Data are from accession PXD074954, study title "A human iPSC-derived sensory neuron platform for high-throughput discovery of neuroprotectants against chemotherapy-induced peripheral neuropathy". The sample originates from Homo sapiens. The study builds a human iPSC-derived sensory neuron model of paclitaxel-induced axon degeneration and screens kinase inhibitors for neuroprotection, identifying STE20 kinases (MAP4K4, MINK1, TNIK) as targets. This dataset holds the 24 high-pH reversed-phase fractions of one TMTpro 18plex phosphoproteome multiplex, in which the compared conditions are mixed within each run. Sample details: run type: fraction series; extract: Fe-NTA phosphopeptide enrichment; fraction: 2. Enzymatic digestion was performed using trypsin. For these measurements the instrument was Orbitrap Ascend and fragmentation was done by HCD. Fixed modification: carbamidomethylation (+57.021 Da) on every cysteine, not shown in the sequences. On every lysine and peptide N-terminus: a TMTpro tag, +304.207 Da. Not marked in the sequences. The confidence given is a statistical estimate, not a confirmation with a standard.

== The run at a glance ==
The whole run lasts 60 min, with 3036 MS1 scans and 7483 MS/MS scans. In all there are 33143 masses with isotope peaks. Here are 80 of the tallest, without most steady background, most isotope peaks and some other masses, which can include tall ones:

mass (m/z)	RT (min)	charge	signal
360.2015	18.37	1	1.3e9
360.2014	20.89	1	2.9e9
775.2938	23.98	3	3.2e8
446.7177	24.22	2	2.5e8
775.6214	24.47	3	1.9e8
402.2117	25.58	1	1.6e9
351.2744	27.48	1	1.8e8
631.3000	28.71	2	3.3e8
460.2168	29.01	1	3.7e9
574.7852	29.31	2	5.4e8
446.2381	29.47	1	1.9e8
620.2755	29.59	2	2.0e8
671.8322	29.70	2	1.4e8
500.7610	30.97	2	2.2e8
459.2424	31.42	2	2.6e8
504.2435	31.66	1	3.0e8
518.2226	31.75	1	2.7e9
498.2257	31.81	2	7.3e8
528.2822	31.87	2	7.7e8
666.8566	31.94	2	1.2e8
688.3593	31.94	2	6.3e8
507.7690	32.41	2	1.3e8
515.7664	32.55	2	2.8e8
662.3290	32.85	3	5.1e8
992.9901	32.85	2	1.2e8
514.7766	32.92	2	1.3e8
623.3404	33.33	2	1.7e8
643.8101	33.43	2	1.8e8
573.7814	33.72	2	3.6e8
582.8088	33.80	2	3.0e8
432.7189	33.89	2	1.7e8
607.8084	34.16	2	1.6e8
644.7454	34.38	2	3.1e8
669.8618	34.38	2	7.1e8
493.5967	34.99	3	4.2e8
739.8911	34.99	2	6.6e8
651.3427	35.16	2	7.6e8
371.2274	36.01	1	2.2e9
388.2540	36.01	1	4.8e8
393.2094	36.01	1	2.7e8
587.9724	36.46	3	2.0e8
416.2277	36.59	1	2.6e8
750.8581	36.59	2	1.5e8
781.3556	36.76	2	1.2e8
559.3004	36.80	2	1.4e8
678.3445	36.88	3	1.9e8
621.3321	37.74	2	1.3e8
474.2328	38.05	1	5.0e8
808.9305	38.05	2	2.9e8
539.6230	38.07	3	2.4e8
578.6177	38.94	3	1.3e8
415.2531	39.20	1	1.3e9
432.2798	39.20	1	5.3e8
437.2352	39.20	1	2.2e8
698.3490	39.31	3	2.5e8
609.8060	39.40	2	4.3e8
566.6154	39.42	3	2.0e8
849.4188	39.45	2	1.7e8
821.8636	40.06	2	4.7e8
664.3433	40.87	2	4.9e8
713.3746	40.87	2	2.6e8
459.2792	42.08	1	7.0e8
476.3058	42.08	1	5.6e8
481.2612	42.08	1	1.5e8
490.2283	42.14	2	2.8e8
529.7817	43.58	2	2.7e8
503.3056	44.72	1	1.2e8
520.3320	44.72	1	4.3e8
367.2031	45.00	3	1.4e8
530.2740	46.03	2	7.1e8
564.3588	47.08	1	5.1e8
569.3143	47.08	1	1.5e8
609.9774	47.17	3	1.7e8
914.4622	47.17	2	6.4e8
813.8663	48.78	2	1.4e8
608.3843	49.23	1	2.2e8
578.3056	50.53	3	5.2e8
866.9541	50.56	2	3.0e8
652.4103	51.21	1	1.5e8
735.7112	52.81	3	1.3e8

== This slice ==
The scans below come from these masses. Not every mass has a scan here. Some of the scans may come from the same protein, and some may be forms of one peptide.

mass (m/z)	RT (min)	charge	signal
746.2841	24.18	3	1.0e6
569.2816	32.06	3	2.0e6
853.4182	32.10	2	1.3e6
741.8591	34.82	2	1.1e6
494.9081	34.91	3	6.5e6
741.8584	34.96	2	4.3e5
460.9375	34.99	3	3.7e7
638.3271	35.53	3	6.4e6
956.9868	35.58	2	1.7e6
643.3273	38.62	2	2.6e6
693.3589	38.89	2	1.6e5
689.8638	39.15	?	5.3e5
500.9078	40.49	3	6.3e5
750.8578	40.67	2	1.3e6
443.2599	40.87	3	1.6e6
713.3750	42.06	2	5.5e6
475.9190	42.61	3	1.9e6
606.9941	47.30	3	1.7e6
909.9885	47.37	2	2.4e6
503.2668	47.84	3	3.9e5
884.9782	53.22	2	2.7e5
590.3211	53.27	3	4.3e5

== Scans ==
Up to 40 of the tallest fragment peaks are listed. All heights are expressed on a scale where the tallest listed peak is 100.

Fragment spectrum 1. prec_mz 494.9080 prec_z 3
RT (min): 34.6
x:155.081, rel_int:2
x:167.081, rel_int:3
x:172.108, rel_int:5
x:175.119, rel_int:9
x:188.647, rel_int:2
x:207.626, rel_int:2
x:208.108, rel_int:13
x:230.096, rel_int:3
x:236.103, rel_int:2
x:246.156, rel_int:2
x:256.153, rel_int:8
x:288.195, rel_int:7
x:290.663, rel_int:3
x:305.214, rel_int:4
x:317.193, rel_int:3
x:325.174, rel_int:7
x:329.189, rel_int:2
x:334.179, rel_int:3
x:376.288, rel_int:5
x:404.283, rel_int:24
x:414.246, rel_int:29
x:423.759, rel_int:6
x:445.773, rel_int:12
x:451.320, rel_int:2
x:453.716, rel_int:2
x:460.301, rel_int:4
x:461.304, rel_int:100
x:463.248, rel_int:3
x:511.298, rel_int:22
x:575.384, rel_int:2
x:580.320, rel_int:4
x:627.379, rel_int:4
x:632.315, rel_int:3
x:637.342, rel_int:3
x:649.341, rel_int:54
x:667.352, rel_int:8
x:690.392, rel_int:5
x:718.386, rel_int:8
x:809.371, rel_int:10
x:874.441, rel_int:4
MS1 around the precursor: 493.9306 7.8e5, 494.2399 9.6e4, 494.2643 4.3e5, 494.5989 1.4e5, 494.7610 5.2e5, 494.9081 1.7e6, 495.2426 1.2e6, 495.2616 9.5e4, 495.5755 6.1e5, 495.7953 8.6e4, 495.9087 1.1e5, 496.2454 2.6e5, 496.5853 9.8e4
Ions assigned: {"175.119": "y1", "246.156": "y2", "317.193": "y3", "414.246": "y4", "207.626": "y4²⁺", "511.298": "y5", "256.153": "y5²⁺", "404.283": "b1", "461.304": "b2", "718.386": "b4", "580.320": "y6-H3PO4", "290.663": "y6-H3PO4²⁺", "667.352": "y7-H3PO4", "334.179": "y7-H3PO4²⁺", "874.441": "b6-H3PO4", "376.288": "a1", "690.392": "a4", "155.081": "internal GP", "305.214": "intact tag"}
Leading candidate: VGPCSS[Phospho]PPAAR (prob. 98%)
From: Disks large homolog 5 (DLG5, Q8TDM6)

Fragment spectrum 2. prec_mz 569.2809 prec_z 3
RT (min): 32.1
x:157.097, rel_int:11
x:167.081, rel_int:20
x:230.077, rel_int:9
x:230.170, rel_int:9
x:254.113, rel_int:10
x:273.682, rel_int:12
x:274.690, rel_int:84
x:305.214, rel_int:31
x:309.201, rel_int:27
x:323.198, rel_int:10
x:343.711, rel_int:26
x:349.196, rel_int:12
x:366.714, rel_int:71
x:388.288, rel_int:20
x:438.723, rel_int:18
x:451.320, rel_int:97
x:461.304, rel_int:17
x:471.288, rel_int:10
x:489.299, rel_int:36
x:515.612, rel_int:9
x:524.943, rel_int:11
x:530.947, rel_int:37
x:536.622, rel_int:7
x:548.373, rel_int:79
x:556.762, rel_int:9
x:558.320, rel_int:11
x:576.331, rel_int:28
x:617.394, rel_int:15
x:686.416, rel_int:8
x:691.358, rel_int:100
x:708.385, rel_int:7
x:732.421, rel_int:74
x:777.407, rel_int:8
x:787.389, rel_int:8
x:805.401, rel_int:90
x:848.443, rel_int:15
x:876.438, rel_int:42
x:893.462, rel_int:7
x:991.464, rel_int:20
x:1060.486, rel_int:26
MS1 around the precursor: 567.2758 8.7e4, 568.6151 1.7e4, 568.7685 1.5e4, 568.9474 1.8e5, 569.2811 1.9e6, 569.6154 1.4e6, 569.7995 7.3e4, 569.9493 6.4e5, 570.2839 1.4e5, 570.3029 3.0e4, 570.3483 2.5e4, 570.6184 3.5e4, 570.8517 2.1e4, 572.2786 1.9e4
Ions assigned: {"451.320": "y1", "548.373": "y2", "274.690": "y2²⁺", "489.299": "b2", "576.331": "b3", "691.358": "b4", "805.401": "b5", "876.438": "b6", "991.464": "b7", "617.394": "y3-H3PO4", "309.201": "y3-H3PO4²⁺", "732.421": "y4-H3PO4", "366.714": "y4-H3PO4²⁺", "471.288": "b2-H2O", "558.320": "b3-H2O", "787.389": "b5-H2O", "1060.486": "b8-H3PO4", "461.304": "a2", "777.407": "a5", "848.443": "a6", "536.622": "prec-H3PO4³⁺", "230.077": "internal DN", "305.214": "intact tag"}
Leading candidate: PSSDNADS[Phospho]PK (prob. 99%)
From: Rho guanine nucleotide exchange factor 12 (ARHGEF12, Q9NZN5)

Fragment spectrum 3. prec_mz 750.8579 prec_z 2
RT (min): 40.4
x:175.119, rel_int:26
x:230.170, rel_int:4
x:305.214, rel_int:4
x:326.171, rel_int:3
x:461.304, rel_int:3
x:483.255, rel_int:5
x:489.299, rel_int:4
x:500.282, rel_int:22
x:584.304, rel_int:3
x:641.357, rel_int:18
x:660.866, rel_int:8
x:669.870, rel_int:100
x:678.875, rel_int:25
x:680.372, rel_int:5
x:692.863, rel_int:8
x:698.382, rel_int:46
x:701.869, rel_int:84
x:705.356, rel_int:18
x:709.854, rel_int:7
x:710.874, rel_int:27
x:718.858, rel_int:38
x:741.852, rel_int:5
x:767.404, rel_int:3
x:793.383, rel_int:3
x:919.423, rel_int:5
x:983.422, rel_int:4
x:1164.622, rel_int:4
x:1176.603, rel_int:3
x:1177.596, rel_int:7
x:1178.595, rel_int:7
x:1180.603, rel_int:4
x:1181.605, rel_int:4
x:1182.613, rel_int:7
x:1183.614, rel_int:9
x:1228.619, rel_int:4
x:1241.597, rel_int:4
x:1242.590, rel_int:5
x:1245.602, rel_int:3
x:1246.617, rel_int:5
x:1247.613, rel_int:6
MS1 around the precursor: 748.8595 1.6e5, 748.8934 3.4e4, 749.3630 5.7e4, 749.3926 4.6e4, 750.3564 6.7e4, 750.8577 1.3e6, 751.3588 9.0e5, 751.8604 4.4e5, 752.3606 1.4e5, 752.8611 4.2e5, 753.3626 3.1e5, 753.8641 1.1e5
Ions assigned: {"175.119": "y1", "500.282": "y4", "698.382": "y6", "489.299": "b2", "483.255": "y4-NH3", "584.304": "y5-NH3", "680.372": "y6-H2O", "767.404": "y7-H3PO4", "705.356": "b4-H3PO4", "983.422": "b6-H2O", "1228.619": "b9-H3PO4", "461.304": "a2", "701.869": "prec-H3PO4²⁺", "718.858": "prec-CH4SO²⁺", "741.852": "prec-H2O²⁺", "326.171": "internal PLD", "305.214": "intact tag"}
Leading candidate: PSM[Oxidation]S[Phospho]PTPLDR (prob. 99%)
From: Serine/arginine repetitive matrix protein 2 (SRRM2, Q9UQ35)

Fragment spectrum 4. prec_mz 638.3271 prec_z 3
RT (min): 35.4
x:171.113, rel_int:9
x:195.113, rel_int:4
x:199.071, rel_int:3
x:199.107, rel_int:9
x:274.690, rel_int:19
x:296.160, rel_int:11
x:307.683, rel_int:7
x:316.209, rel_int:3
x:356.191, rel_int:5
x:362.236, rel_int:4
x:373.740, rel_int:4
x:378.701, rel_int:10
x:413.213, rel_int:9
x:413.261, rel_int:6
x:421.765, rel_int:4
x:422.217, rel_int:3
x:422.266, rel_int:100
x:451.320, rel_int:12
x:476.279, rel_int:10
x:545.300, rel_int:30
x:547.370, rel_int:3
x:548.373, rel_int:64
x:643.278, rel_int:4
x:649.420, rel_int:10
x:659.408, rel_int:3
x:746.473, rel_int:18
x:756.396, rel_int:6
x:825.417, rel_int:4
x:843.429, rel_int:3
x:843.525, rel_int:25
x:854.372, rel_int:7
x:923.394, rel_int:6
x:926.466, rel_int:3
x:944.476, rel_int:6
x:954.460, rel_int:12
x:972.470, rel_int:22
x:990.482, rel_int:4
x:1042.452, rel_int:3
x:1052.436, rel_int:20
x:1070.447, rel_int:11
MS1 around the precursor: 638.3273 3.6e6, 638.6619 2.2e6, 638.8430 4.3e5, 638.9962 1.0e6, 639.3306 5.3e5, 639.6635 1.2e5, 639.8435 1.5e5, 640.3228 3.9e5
Ions assigned: {"451.320": "y1", "548.373": "y2", "274.690": "y2²⁺", "649.420": "y3", "746.473": "y4", "373.740": "y4²⁺", "843.525": "y5", "422.266": "y5²⁺", "362.236": "b1", "476.279": "b2", "643.278": "b3", "854.372": "b5", "1070.447": "b7", "316.209": "y3-H2O²⁺", "413.261": "y5-H2O²⁺", "545.300": "b3-H3PO4", "756.396": "b5-H3PO4", "843.429": "b6-H3PO4", "923.394": "b6-H2O", "972.470": "b7-H3PO4", "1052.436": "b7-H2O", "1042.452": "a7", "171.113": "internal PT-CO", "195.113": "internal PP", "199.107": "internal PT", "296.160": "internal PPT"}
Leading candidate: GNS[Phospho]PNSEPPTPK (prob. 99%)
From: Protein PRRC2A (PRRC2A, P48634)

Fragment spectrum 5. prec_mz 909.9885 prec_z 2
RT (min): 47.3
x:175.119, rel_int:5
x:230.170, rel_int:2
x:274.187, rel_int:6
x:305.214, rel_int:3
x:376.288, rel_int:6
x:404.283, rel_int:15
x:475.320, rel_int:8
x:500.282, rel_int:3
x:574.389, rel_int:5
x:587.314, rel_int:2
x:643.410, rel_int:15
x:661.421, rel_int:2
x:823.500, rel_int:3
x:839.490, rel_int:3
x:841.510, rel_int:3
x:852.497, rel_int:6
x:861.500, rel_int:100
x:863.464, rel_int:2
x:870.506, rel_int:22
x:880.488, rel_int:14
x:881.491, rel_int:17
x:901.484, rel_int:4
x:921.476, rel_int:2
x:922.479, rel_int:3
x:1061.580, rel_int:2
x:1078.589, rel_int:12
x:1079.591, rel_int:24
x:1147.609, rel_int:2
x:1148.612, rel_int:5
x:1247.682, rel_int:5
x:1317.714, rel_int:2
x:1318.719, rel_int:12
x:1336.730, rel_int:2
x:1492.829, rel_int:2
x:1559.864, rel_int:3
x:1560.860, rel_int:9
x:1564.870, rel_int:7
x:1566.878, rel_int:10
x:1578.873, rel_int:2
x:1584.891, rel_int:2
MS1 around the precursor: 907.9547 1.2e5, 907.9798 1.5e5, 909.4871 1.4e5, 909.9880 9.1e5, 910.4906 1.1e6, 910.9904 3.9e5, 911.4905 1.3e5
Ions assigned: {"175.119": "y1", "274.187": "y2", "500.282": "y4", "587.314": "y5", "880.488": "y8", "1078.589": "y10", "404.283": "b1", "475.320": "b2", "574.389": "b3", "863.464": "y8-NH3", "1147.609": "y11-H3PO4", "1317.714": "y13-H3PO4", "643.410": "b4-H3PO4", "841.510": "b6-H3PO4", "921.476": "b6-H2O", "376.288": "a1", "305.214": "intact tag", "922.479": "b6-H2O iso1"}
Leading candidate: VAVS[Phospho]PTPPVSPEVR (prob. 98%)
From: Centrosomal protein of 164 kDa (CEP164, Q9UPV0)

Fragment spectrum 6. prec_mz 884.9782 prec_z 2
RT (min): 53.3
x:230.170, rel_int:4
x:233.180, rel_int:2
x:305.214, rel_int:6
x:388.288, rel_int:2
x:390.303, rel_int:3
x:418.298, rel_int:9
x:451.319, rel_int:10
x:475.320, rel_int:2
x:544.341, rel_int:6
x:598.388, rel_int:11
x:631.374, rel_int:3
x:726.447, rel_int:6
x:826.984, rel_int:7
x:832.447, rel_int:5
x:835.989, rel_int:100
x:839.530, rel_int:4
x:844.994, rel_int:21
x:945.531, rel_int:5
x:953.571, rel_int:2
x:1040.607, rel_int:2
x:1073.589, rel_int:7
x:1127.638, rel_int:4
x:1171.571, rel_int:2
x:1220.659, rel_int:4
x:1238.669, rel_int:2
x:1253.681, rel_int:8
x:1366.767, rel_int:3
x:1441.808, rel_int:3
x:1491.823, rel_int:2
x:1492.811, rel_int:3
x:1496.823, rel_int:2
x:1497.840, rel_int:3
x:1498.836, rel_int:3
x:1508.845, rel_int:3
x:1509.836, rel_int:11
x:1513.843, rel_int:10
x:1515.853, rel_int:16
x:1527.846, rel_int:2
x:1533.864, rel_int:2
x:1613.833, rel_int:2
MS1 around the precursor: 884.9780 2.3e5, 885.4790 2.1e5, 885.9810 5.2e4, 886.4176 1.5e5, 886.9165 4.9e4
Ions assigned: {"451.319": "y1", "598.388": "y2", "726.447": "y3", "839.530": "y4", "953.571": "y5", "1040.607": "y6", "1127.638": "y7", "418.298": "b1", "475.320": "b2", "1171.571": "b8", "1253.681": "y9-H3PO4", "544.341": "b3-H3PO4", "631.374": "b4-H3PO4", "832.447": "b6-H3PO4", "945.531": "b7-H3PO4", "1073.589": "b8-H3PO4", "1220.659": "b9-H3PO4", "390.303": "a1", "835.989": "prec-H3PO4²⁺", "305.214": "intact tag"}
Leading candidate: LGS[Phospho]SSNLQFK (prob. 98%)
From: Disks large homolog 5 (DLG5, Q8TDM6)

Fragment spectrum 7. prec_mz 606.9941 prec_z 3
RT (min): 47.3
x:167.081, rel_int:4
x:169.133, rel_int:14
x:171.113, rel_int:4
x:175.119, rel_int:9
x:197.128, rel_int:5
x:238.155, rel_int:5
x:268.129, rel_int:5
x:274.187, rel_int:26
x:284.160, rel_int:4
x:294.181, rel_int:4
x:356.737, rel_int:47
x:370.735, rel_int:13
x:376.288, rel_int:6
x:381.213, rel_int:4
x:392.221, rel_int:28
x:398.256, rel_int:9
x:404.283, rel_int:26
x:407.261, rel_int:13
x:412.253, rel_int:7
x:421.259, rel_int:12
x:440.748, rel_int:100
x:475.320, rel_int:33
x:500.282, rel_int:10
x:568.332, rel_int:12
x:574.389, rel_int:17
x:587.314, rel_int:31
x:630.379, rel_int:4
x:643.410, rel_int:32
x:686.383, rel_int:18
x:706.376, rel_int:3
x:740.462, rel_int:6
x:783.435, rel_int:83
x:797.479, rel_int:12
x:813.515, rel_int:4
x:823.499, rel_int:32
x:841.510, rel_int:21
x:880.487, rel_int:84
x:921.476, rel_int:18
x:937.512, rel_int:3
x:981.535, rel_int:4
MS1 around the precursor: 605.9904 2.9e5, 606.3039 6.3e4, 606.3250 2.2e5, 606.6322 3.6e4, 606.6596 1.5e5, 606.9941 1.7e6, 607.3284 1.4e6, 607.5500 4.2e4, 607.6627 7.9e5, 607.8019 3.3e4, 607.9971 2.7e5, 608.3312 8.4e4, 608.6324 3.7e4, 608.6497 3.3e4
The same neutral mass as scan 5, in a different charge state and at about the same time. Shared peaks include that scan's b1, b2, b3, y1, y2, y4, y5 and y8.
Ions assigned: {"175.119": "y1", "274.187": "y2", "500.282": "y4", "587.314": "y5", "686.383": "y6", "783.435": "y7", "392.221": "y7²⁺", "880.487": "y8", "440.748": "y8²⁺", "981.535": "y9", "404.283": "b1", "475.320": "b2", "574.389": "b3", "643.410": "b4-H3PO4", "740.462": "b5-H3PO4", "841.510": "b6-H3PO4", "921.476": "b6-H2O", "376.288": "a1", "169.133": "internal PV-CO", "171.113": "internal AV", "197.128": "internal PV", "284.160": "internal PVS", "294.181": "internal PPV", "381.213": "internal PPVS"}
Leading candidate: VAVS[Phospho]PTPPVSPEVR (prob. 99%)
From: Centrosomal protein of 164 kDa (CEP164, Q9UPV0)

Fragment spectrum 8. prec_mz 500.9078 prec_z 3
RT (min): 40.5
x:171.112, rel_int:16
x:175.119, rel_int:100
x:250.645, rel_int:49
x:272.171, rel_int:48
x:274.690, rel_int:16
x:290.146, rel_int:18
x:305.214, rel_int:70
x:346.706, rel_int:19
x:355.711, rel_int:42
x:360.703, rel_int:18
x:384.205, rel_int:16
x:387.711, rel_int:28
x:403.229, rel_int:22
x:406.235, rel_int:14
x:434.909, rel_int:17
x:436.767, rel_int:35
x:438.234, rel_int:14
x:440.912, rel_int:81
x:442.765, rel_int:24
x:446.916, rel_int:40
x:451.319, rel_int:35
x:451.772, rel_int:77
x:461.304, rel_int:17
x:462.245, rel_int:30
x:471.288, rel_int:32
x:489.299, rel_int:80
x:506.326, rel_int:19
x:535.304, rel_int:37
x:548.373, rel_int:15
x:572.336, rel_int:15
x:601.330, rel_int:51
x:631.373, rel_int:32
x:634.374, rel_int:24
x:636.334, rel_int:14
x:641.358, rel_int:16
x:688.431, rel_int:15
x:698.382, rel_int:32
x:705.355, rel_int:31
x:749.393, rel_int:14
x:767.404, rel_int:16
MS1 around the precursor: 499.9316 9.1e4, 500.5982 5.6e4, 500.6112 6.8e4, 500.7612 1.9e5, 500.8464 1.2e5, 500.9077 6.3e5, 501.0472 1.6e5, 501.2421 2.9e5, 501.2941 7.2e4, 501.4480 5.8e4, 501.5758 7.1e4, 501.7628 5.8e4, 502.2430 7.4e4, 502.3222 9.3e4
Same neutral mass as scan 3, in a different charge state and at about the same time. The peaks in common include scan 3's b2, y1 and y6.
Ions assigned: {"175.119": "y1", "290.146": "y2", "403.229": "y3", "250.645": "y4²⁺", "601.330": "y5", "698.382": "y6", "489.299": "b2", "636.334": "b3", "767.404": "y7-H3PO4", "384.205": "y7-H3PO4²⁺", "471.288": "b2-H2O", "572.336": "b3-CH4SO", "705.355": "b4-H3PO4", "461.304": "a2", "305.214": "intact tag"}
Leading candidate: PSM[Oxidation]S[Phospho]PTPLDR (prob. 99%)
From: Serine/arginine repetitive matrix protein 2 (SRRM2, Q9UQ35)

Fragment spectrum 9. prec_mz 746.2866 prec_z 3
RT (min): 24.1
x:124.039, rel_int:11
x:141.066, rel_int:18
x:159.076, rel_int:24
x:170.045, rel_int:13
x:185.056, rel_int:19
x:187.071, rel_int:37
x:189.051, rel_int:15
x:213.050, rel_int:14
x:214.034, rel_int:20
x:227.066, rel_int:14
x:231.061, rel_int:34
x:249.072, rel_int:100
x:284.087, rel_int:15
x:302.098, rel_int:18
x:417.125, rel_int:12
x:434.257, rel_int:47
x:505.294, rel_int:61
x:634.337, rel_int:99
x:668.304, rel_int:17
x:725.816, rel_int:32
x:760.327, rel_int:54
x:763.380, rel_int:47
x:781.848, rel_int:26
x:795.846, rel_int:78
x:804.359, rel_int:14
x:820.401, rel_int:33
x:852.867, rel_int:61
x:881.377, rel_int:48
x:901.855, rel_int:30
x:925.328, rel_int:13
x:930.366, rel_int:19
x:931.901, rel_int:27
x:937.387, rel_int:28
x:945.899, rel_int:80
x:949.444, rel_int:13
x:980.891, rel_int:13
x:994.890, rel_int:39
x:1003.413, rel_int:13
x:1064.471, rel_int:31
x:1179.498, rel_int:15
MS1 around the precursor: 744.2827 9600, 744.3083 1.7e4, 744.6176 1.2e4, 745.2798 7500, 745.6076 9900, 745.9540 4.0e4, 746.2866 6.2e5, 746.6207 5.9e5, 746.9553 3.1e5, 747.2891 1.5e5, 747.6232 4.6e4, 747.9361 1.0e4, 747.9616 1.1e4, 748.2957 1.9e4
Ions assigned: nothing assigned
Leading candidate: unknown

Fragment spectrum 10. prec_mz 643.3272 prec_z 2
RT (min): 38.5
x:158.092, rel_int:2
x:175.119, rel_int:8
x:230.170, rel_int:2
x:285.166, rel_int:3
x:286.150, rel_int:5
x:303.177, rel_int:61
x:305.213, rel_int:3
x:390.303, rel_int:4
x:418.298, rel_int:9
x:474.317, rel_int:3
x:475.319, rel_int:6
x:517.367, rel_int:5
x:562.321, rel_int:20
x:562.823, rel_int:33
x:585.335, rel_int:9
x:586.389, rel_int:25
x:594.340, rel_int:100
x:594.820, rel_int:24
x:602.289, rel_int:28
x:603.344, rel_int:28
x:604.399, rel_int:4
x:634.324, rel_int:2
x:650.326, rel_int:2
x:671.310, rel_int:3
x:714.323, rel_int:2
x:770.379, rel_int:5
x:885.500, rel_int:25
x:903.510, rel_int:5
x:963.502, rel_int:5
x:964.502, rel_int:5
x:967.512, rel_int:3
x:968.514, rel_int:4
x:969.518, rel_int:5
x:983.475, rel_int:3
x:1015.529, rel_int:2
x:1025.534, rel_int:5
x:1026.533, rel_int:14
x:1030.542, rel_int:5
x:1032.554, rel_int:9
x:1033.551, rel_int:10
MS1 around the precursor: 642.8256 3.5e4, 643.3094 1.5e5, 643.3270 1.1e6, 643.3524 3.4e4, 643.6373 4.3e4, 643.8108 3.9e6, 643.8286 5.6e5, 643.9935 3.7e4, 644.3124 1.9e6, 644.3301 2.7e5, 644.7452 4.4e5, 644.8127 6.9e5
Ions assigned: {"175.119": "y1", "303.177": "y2", "602.289": "y5", "418.298": "b1", "517.367": "b2", "983.475": "b6", "158.092": "y1-NH3", "285.166": "y2-H2O", "286.150": "y2-NH3", "671.310": "y6-H3PO4", "770.379": "y7-H3PO4", "586.389": "b3-H3PO4", "885.500": "b6-H3PO4", "390.303": "a1", "594.340": "prec-H3PO4²⁺", "634.324": "prec-H2O²⁺", "305.213": "intact tag"}
Leading candidate: LVS[Phospho]PSDQR (prob. 98%)
From: Tyrosine-protein phosphatase non-receptor type 14 (PTPN14, Q15678)

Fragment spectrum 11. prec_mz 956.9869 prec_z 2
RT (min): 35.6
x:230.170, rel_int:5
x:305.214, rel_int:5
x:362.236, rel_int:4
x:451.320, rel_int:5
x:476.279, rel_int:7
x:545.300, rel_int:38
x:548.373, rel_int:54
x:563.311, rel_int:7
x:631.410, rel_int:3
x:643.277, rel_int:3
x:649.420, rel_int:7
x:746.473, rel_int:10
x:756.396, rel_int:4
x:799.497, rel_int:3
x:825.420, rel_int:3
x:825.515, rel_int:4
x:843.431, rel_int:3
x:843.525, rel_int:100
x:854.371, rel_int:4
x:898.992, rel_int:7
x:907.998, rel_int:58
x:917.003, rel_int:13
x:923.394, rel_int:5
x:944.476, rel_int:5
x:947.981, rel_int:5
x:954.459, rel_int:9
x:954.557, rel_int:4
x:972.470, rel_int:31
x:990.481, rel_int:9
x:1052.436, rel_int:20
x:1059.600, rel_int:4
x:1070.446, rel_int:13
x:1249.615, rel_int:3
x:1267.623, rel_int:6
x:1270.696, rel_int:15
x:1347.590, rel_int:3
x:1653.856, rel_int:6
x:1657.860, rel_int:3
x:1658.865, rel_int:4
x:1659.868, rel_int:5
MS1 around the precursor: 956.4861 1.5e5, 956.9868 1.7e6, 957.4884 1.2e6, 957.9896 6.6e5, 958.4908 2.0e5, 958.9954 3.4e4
The same neutral mass as scan 4, in a different charge state and at about the same time. Shared peaks include scan 4's b3, b5, b7, y1, y2, y3, y4 and y5.
Ions assigned: {"451.320": "y1", "548.373": "y2", "649.420": "y3", "746.473": "y4", "843.525": "y5", "1059.600": "y7", "1270.696": "y9", "362.236": "b1", "476.279": "b2", "643.277": "b3", "854.371": "b5", "1070.446": "b7", "631.410": "y3-H2O", "825.515": "y5-H2O", "954.557": "y6-H2O", "545.300": "b3-H3PO4", "756.396": "b5-H3PO4", "843.431": "b6-H3PO4", "923.394": "b6-H2O", "972.470": "b7-H3PO4", "1052.436": "b7-H2O", "1267.623": "b10-H3PO4", "1347.590": "b10-H2O", "907.998": "prec-H3PO4²⁺", "947.981": "prec-H2O²⁺", "305.214": "intact tag"}
Leading candidate: GNS[Phospho]PNSEPPTPK (prob. 99%)
From: Protein PRRC2A (PRRC2A, P48634)

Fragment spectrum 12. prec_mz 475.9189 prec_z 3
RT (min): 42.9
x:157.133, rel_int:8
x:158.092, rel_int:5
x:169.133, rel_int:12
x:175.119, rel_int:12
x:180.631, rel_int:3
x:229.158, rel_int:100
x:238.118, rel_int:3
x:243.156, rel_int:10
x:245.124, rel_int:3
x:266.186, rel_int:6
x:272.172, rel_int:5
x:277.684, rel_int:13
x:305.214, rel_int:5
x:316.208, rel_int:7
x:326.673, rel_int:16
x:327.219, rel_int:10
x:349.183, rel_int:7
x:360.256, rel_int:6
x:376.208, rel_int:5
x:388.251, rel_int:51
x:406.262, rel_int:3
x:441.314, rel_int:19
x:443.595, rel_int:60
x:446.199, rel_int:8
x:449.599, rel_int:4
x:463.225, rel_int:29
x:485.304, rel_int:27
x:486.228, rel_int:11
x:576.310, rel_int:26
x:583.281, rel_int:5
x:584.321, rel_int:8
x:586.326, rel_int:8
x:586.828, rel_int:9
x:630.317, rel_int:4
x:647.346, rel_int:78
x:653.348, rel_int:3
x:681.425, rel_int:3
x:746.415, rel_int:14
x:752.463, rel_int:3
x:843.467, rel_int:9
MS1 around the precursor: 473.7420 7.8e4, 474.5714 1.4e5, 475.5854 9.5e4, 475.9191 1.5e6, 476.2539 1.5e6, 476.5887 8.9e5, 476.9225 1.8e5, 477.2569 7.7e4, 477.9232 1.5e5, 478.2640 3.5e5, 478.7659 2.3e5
Ions assigned: {"175.119": "y1", "349.183": "y3", "463.225": "y4", "576.310": "y5", "647.346": "y6", "746.415": "y7", "843.467": "y8", "486.228": "b1", "583.281": "b2", "158.092": "y1-NH3", "245.124": "y2-NH3", "446.199": "y4-NH3", "630.317": "y6-NH3", "485.304": "b2-H3PO4", "681.425": "b4-H3PO4", "752.463": "b5-H3PO4", "305.214": "intact tag"}
Leading candidate: T[Phospho]PPVALNSSR (prob. 99%)
From: Serine/arginine repetitive matrix protein 2 (SRRM2, Q9UQ35)

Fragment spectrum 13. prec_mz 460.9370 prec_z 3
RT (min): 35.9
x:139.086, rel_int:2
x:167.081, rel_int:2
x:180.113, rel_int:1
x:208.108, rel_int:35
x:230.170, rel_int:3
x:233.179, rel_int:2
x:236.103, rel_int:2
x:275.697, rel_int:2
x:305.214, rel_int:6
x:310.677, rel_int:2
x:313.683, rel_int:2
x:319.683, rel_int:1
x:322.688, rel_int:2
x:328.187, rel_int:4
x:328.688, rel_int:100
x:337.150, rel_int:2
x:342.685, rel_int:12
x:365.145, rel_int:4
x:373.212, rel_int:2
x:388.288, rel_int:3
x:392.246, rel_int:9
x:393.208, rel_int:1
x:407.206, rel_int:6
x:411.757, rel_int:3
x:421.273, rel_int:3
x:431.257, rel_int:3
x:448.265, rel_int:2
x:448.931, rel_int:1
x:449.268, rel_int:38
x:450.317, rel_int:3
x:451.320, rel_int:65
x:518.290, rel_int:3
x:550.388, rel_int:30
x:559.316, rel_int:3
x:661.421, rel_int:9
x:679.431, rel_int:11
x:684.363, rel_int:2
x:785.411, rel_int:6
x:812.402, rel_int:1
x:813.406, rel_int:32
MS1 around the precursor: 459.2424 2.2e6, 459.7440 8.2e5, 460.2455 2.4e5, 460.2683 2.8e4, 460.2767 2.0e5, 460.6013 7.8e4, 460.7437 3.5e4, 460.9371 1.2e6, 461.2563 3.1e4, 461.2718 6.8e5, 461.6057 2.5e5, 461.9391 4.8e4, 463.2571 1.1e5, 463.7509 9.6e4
Ions assigned: {"451.320": "y1", "550.388": "y2", "275.697": "y2²⁺", "679.431": "y3", "392.246": "b1", "449.268": "b2", "518.290": "b3", "661.421": "y3-H2O", "431.257": "b2-H2O", "684.363": "b5-H2O", "813.406": "b6-H2O", "421.273": "a2", "305.214": "intact tag"}
Leading candidate: SGS[Dehydrated]SPEVK (prob. 55%); or SGSS[Dehydrated]PEVK (prob. 35%)
From: Serine/arginine repetitive matrix protein 2 (SRRM2, Q9UQ35)

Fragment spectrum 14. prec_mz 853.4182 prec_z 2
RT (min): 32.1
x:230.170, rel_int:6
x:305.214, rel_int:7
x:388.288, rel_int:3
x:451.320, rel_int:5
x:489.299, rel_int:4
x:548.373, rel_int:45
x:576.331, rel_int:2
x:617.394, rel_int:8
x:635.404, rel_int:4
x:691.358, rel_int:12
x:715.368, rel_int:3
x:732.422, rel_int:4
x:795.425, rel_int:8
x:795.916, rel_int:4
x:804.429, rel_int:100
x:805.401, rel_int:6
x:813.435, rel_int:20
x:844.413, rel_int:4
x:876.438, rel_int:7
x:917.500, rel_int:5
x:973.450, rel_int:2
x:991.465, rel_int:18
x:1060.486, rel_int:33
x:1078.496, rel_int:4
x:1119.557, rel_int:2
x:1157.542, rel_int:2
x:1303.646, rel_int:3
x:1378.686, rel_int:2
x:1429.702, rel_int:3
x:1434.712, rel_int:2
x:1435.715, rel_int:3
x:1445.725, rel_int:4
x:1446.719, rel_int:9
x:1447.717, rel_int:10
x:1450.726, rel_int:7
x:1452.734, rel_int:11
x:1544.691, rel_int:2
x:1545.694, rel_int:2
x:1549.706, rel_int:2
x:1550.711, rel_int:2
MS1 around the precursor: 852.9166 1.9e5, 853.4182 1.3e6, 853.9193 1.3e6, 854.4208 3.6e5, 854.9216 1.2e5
The same neutral mass as scan 2, in a different charge state and at about the same time. Recurring here: that scan's b2, b3, b4, b5, b6, b7, y1 and y2.
Ions assigned: {"451.320": "y1", "548.373": "y2", "715.368": "y3", "489.299": "b2", "576.331": "b3", "691.358": "b4", "805.401": "b5", "876.438": "b6", "991.465": "b7", "617.394": "y3-H3PO4", "732.422": "y4-H3PO4", "917.500": "y6-H3PO4", "1119.557": "y8-H3PO4", "973.450": "b7-H2O", "1060.486": "b8-H3PO4", "1157.542": "b9-H3PO4", "804.429": "prec-H3PO4²⁺", "844.413": "prec-H2O²⁺", "305.214": "intact tag"}
Leading candidate: PSSDNADS[Phospho]PK (prob. 99%)
From: Rho guanine nucleotide exchange factor 12 (ARHGEF12, Q9NZN5)

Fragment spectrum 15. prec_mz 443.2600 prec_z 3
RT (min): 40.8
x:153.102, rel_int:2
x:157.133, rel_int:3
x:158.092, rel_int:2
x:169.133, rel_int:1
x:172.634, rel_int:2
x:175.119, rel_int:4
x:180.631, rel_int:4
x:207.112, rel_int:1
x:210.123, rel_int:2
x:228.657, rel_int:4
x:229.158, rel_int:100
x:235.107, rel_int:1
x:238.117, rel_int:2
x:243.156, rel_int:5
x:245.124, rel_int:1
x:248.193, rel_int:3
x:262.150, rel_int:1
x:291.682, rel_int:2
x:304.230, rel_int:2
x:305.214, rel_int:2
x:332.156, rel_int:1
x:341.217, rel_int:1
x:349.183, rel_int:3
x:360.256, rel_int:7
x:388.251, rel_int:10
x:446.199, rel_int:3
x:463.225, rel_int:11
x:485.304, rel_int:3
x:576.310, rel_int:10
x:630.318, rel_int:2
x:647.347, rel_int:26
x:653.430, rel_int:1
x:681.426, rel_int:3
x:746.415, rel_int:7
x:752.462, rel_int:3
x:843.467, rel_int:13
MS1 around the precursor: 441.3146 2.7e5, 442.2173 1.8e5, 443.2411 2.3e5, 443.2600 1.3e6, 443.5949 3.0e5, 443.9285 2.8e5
Against scan 12, the neutral mass is about 97.98 Da lighter. The peaks in common include that scan's y1, y3, y4, y5, y6, y7 and y8. Moved by the same mass: that scan's b1 to 388.251, b2 to 485.304.
Ions assigned: {"175.119": "y1", "262.150": "y2", "349.183": "y3", "463.225": "y4", "576.310": "y5", "647.347": "y6", "746.415": "y7", "843.467": "y8", "388.251": "b1", "485.304": "b2", "681.426": "b4", "752.462": "b5", "158.092": "y1-NH3", "245.124": "y2-NH3", "332.156": "y3-NH3", "446.199": "y4-NH3", "630.318": "y6-NH3", "360.256": "a1", "653.430": "a4", "305.214": "intact tag"}
Leading candidate: T[Dehydrated]PPVALNSSR (prob. 90%)
From: Serine/arginine repetitive matrix protein 2 (SRRM2, Q9UQ35)

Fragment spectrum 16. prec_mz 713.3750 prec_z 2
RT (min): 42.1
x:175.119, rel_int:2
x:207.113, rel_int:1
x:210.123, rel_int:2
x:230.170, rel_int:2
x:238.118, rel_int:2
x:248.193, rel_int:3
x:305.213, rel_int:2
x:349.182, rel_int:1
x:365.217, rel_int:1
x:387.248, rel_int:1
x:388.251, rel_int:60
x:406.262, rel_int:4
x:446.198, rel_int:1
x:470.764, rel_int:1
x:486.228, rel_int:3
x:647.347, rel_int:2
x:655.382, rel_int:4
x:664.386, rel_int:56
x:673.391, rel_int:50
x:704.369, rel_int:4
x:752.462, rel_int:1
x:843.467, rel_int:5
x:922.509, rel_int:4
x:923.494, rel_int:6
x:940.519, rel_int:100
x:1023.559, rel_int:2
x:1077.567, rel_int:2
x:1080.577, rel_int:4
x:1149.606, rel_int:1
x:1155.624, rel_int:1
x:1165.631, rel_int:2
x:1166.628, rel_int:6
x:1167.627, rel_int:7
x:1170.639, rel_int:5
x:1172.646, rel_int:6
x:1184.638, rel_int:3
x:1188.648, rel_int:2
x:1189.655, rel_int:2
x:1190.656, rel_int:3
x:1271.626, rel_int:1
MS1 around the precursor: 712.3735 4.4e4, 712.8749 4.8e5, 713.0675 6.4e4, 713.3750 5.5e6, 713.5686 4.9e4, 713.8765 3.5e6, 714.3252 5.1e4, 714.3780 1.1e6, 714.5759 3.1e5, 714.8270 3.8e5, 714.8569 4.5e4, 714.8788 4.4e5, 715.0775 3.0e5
Same neutral mass as scan 12, at another charge. The peaks in common include that scan's b1, y1, y3, y6 and y8.
Ions assigned: {"175.119": "y1", "349.182": "y3", "647.347": "y6", "843.467": "y8", "940.519": "y9", "470.764": "y9²⁺", "486.228": "b1", "1077.567": "b7", "446.198": "y4-NH3", "922.509": "y9-H2O", "923.494": "y9-NH3", "752.462": "b5-H3PO4", "664.386": "prec-H3PO4²⁺", "704.369": "prec-H2O²⁺", "365.217": "internal PPVA", "305.213": "intact tag"}
Leading candidate: T[Phospho]PPVALNSSR (prob. 99%)
From: Serine/arginine repetitive matrix protein 2 (SRRM2, Q9UQ35)

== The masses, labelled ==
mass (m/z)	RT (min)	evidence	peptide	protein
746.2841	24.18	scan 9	unlabelled	-
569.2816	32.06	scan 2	PSSDNADS[Phospho]PK	ARHGEF12
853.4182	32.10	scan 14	PSSDNADS[Phospho]PK	ARHGEF12
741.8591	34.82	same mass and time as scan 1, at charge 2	VGPCSS[Phospho]PPAAR	DLG5
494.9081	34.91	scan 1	VGPCSS[Phospho]PPAAR	DLG5
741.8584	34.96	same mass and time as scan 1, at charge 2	VGPCSS[Phospho]PPAAR	DLG5
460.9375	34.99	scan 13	SGS[Dehydrated]SPEVK (site uncertain)	SRRM2
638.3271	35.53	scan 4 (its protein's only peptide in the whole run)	GNS[Phospho]PNSEPPTPK	PRRC2A (rests on one peptide)
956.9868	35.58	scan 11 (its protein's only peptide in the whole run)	GNS[Phospho]PNSEPPTPK	PRRC2A (rests on one peptide)
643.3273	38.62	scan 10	LVS[Phospho]PSDQR	PTPN14
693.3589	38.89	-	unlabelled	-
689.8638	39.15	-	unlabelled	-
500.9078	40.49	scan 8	PSM[Oxidation]S[Phospho]PTPLDR	SRRM2
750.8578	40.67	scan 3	PSM[Oxidation]S[Phospho]PTPLDR	SRRM2
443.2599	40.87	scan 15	T[Dehydrated]PPVALNSSR	SRRM2
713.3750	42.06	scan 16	T[Phospho]PPVALNSSR	SRRM2
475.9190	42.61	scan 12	T[Phospho]PPVALNSSR	SRRM2
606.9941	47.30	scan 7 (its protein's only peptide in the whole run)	VAVS[Phospho]PTPPVSPEVR	CEP164 (rests on one peptide)
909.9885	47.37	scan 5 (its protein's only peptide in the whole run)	VAVS[Phospho]PTPPVSPEVR	CEP164 (rests on one peptide)
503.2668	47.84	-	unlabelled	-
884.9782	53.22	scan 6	LGS[Phospho]SSNLQFK	DLG5
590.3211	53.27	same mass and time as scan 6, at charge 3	LGS[Phospho]SSNLQFK	DLG5

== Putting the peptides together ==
- Scans 1 and 6: 2 peptides of Disks large homolog 5 (DLG5, Q8TDM6). These scans cover residues 1204-1214 and 1261-1270 of its 1919 residues.
- Scans 3, 8, 12, 13, 15 and 16: 3 peptides of Serine/arginine repetitive matrix protein 2 (SRRM2, Q9UQ35). These scans cover residues 1598-1605, 2104-2113 and 2120-2129 of its 2752 residues.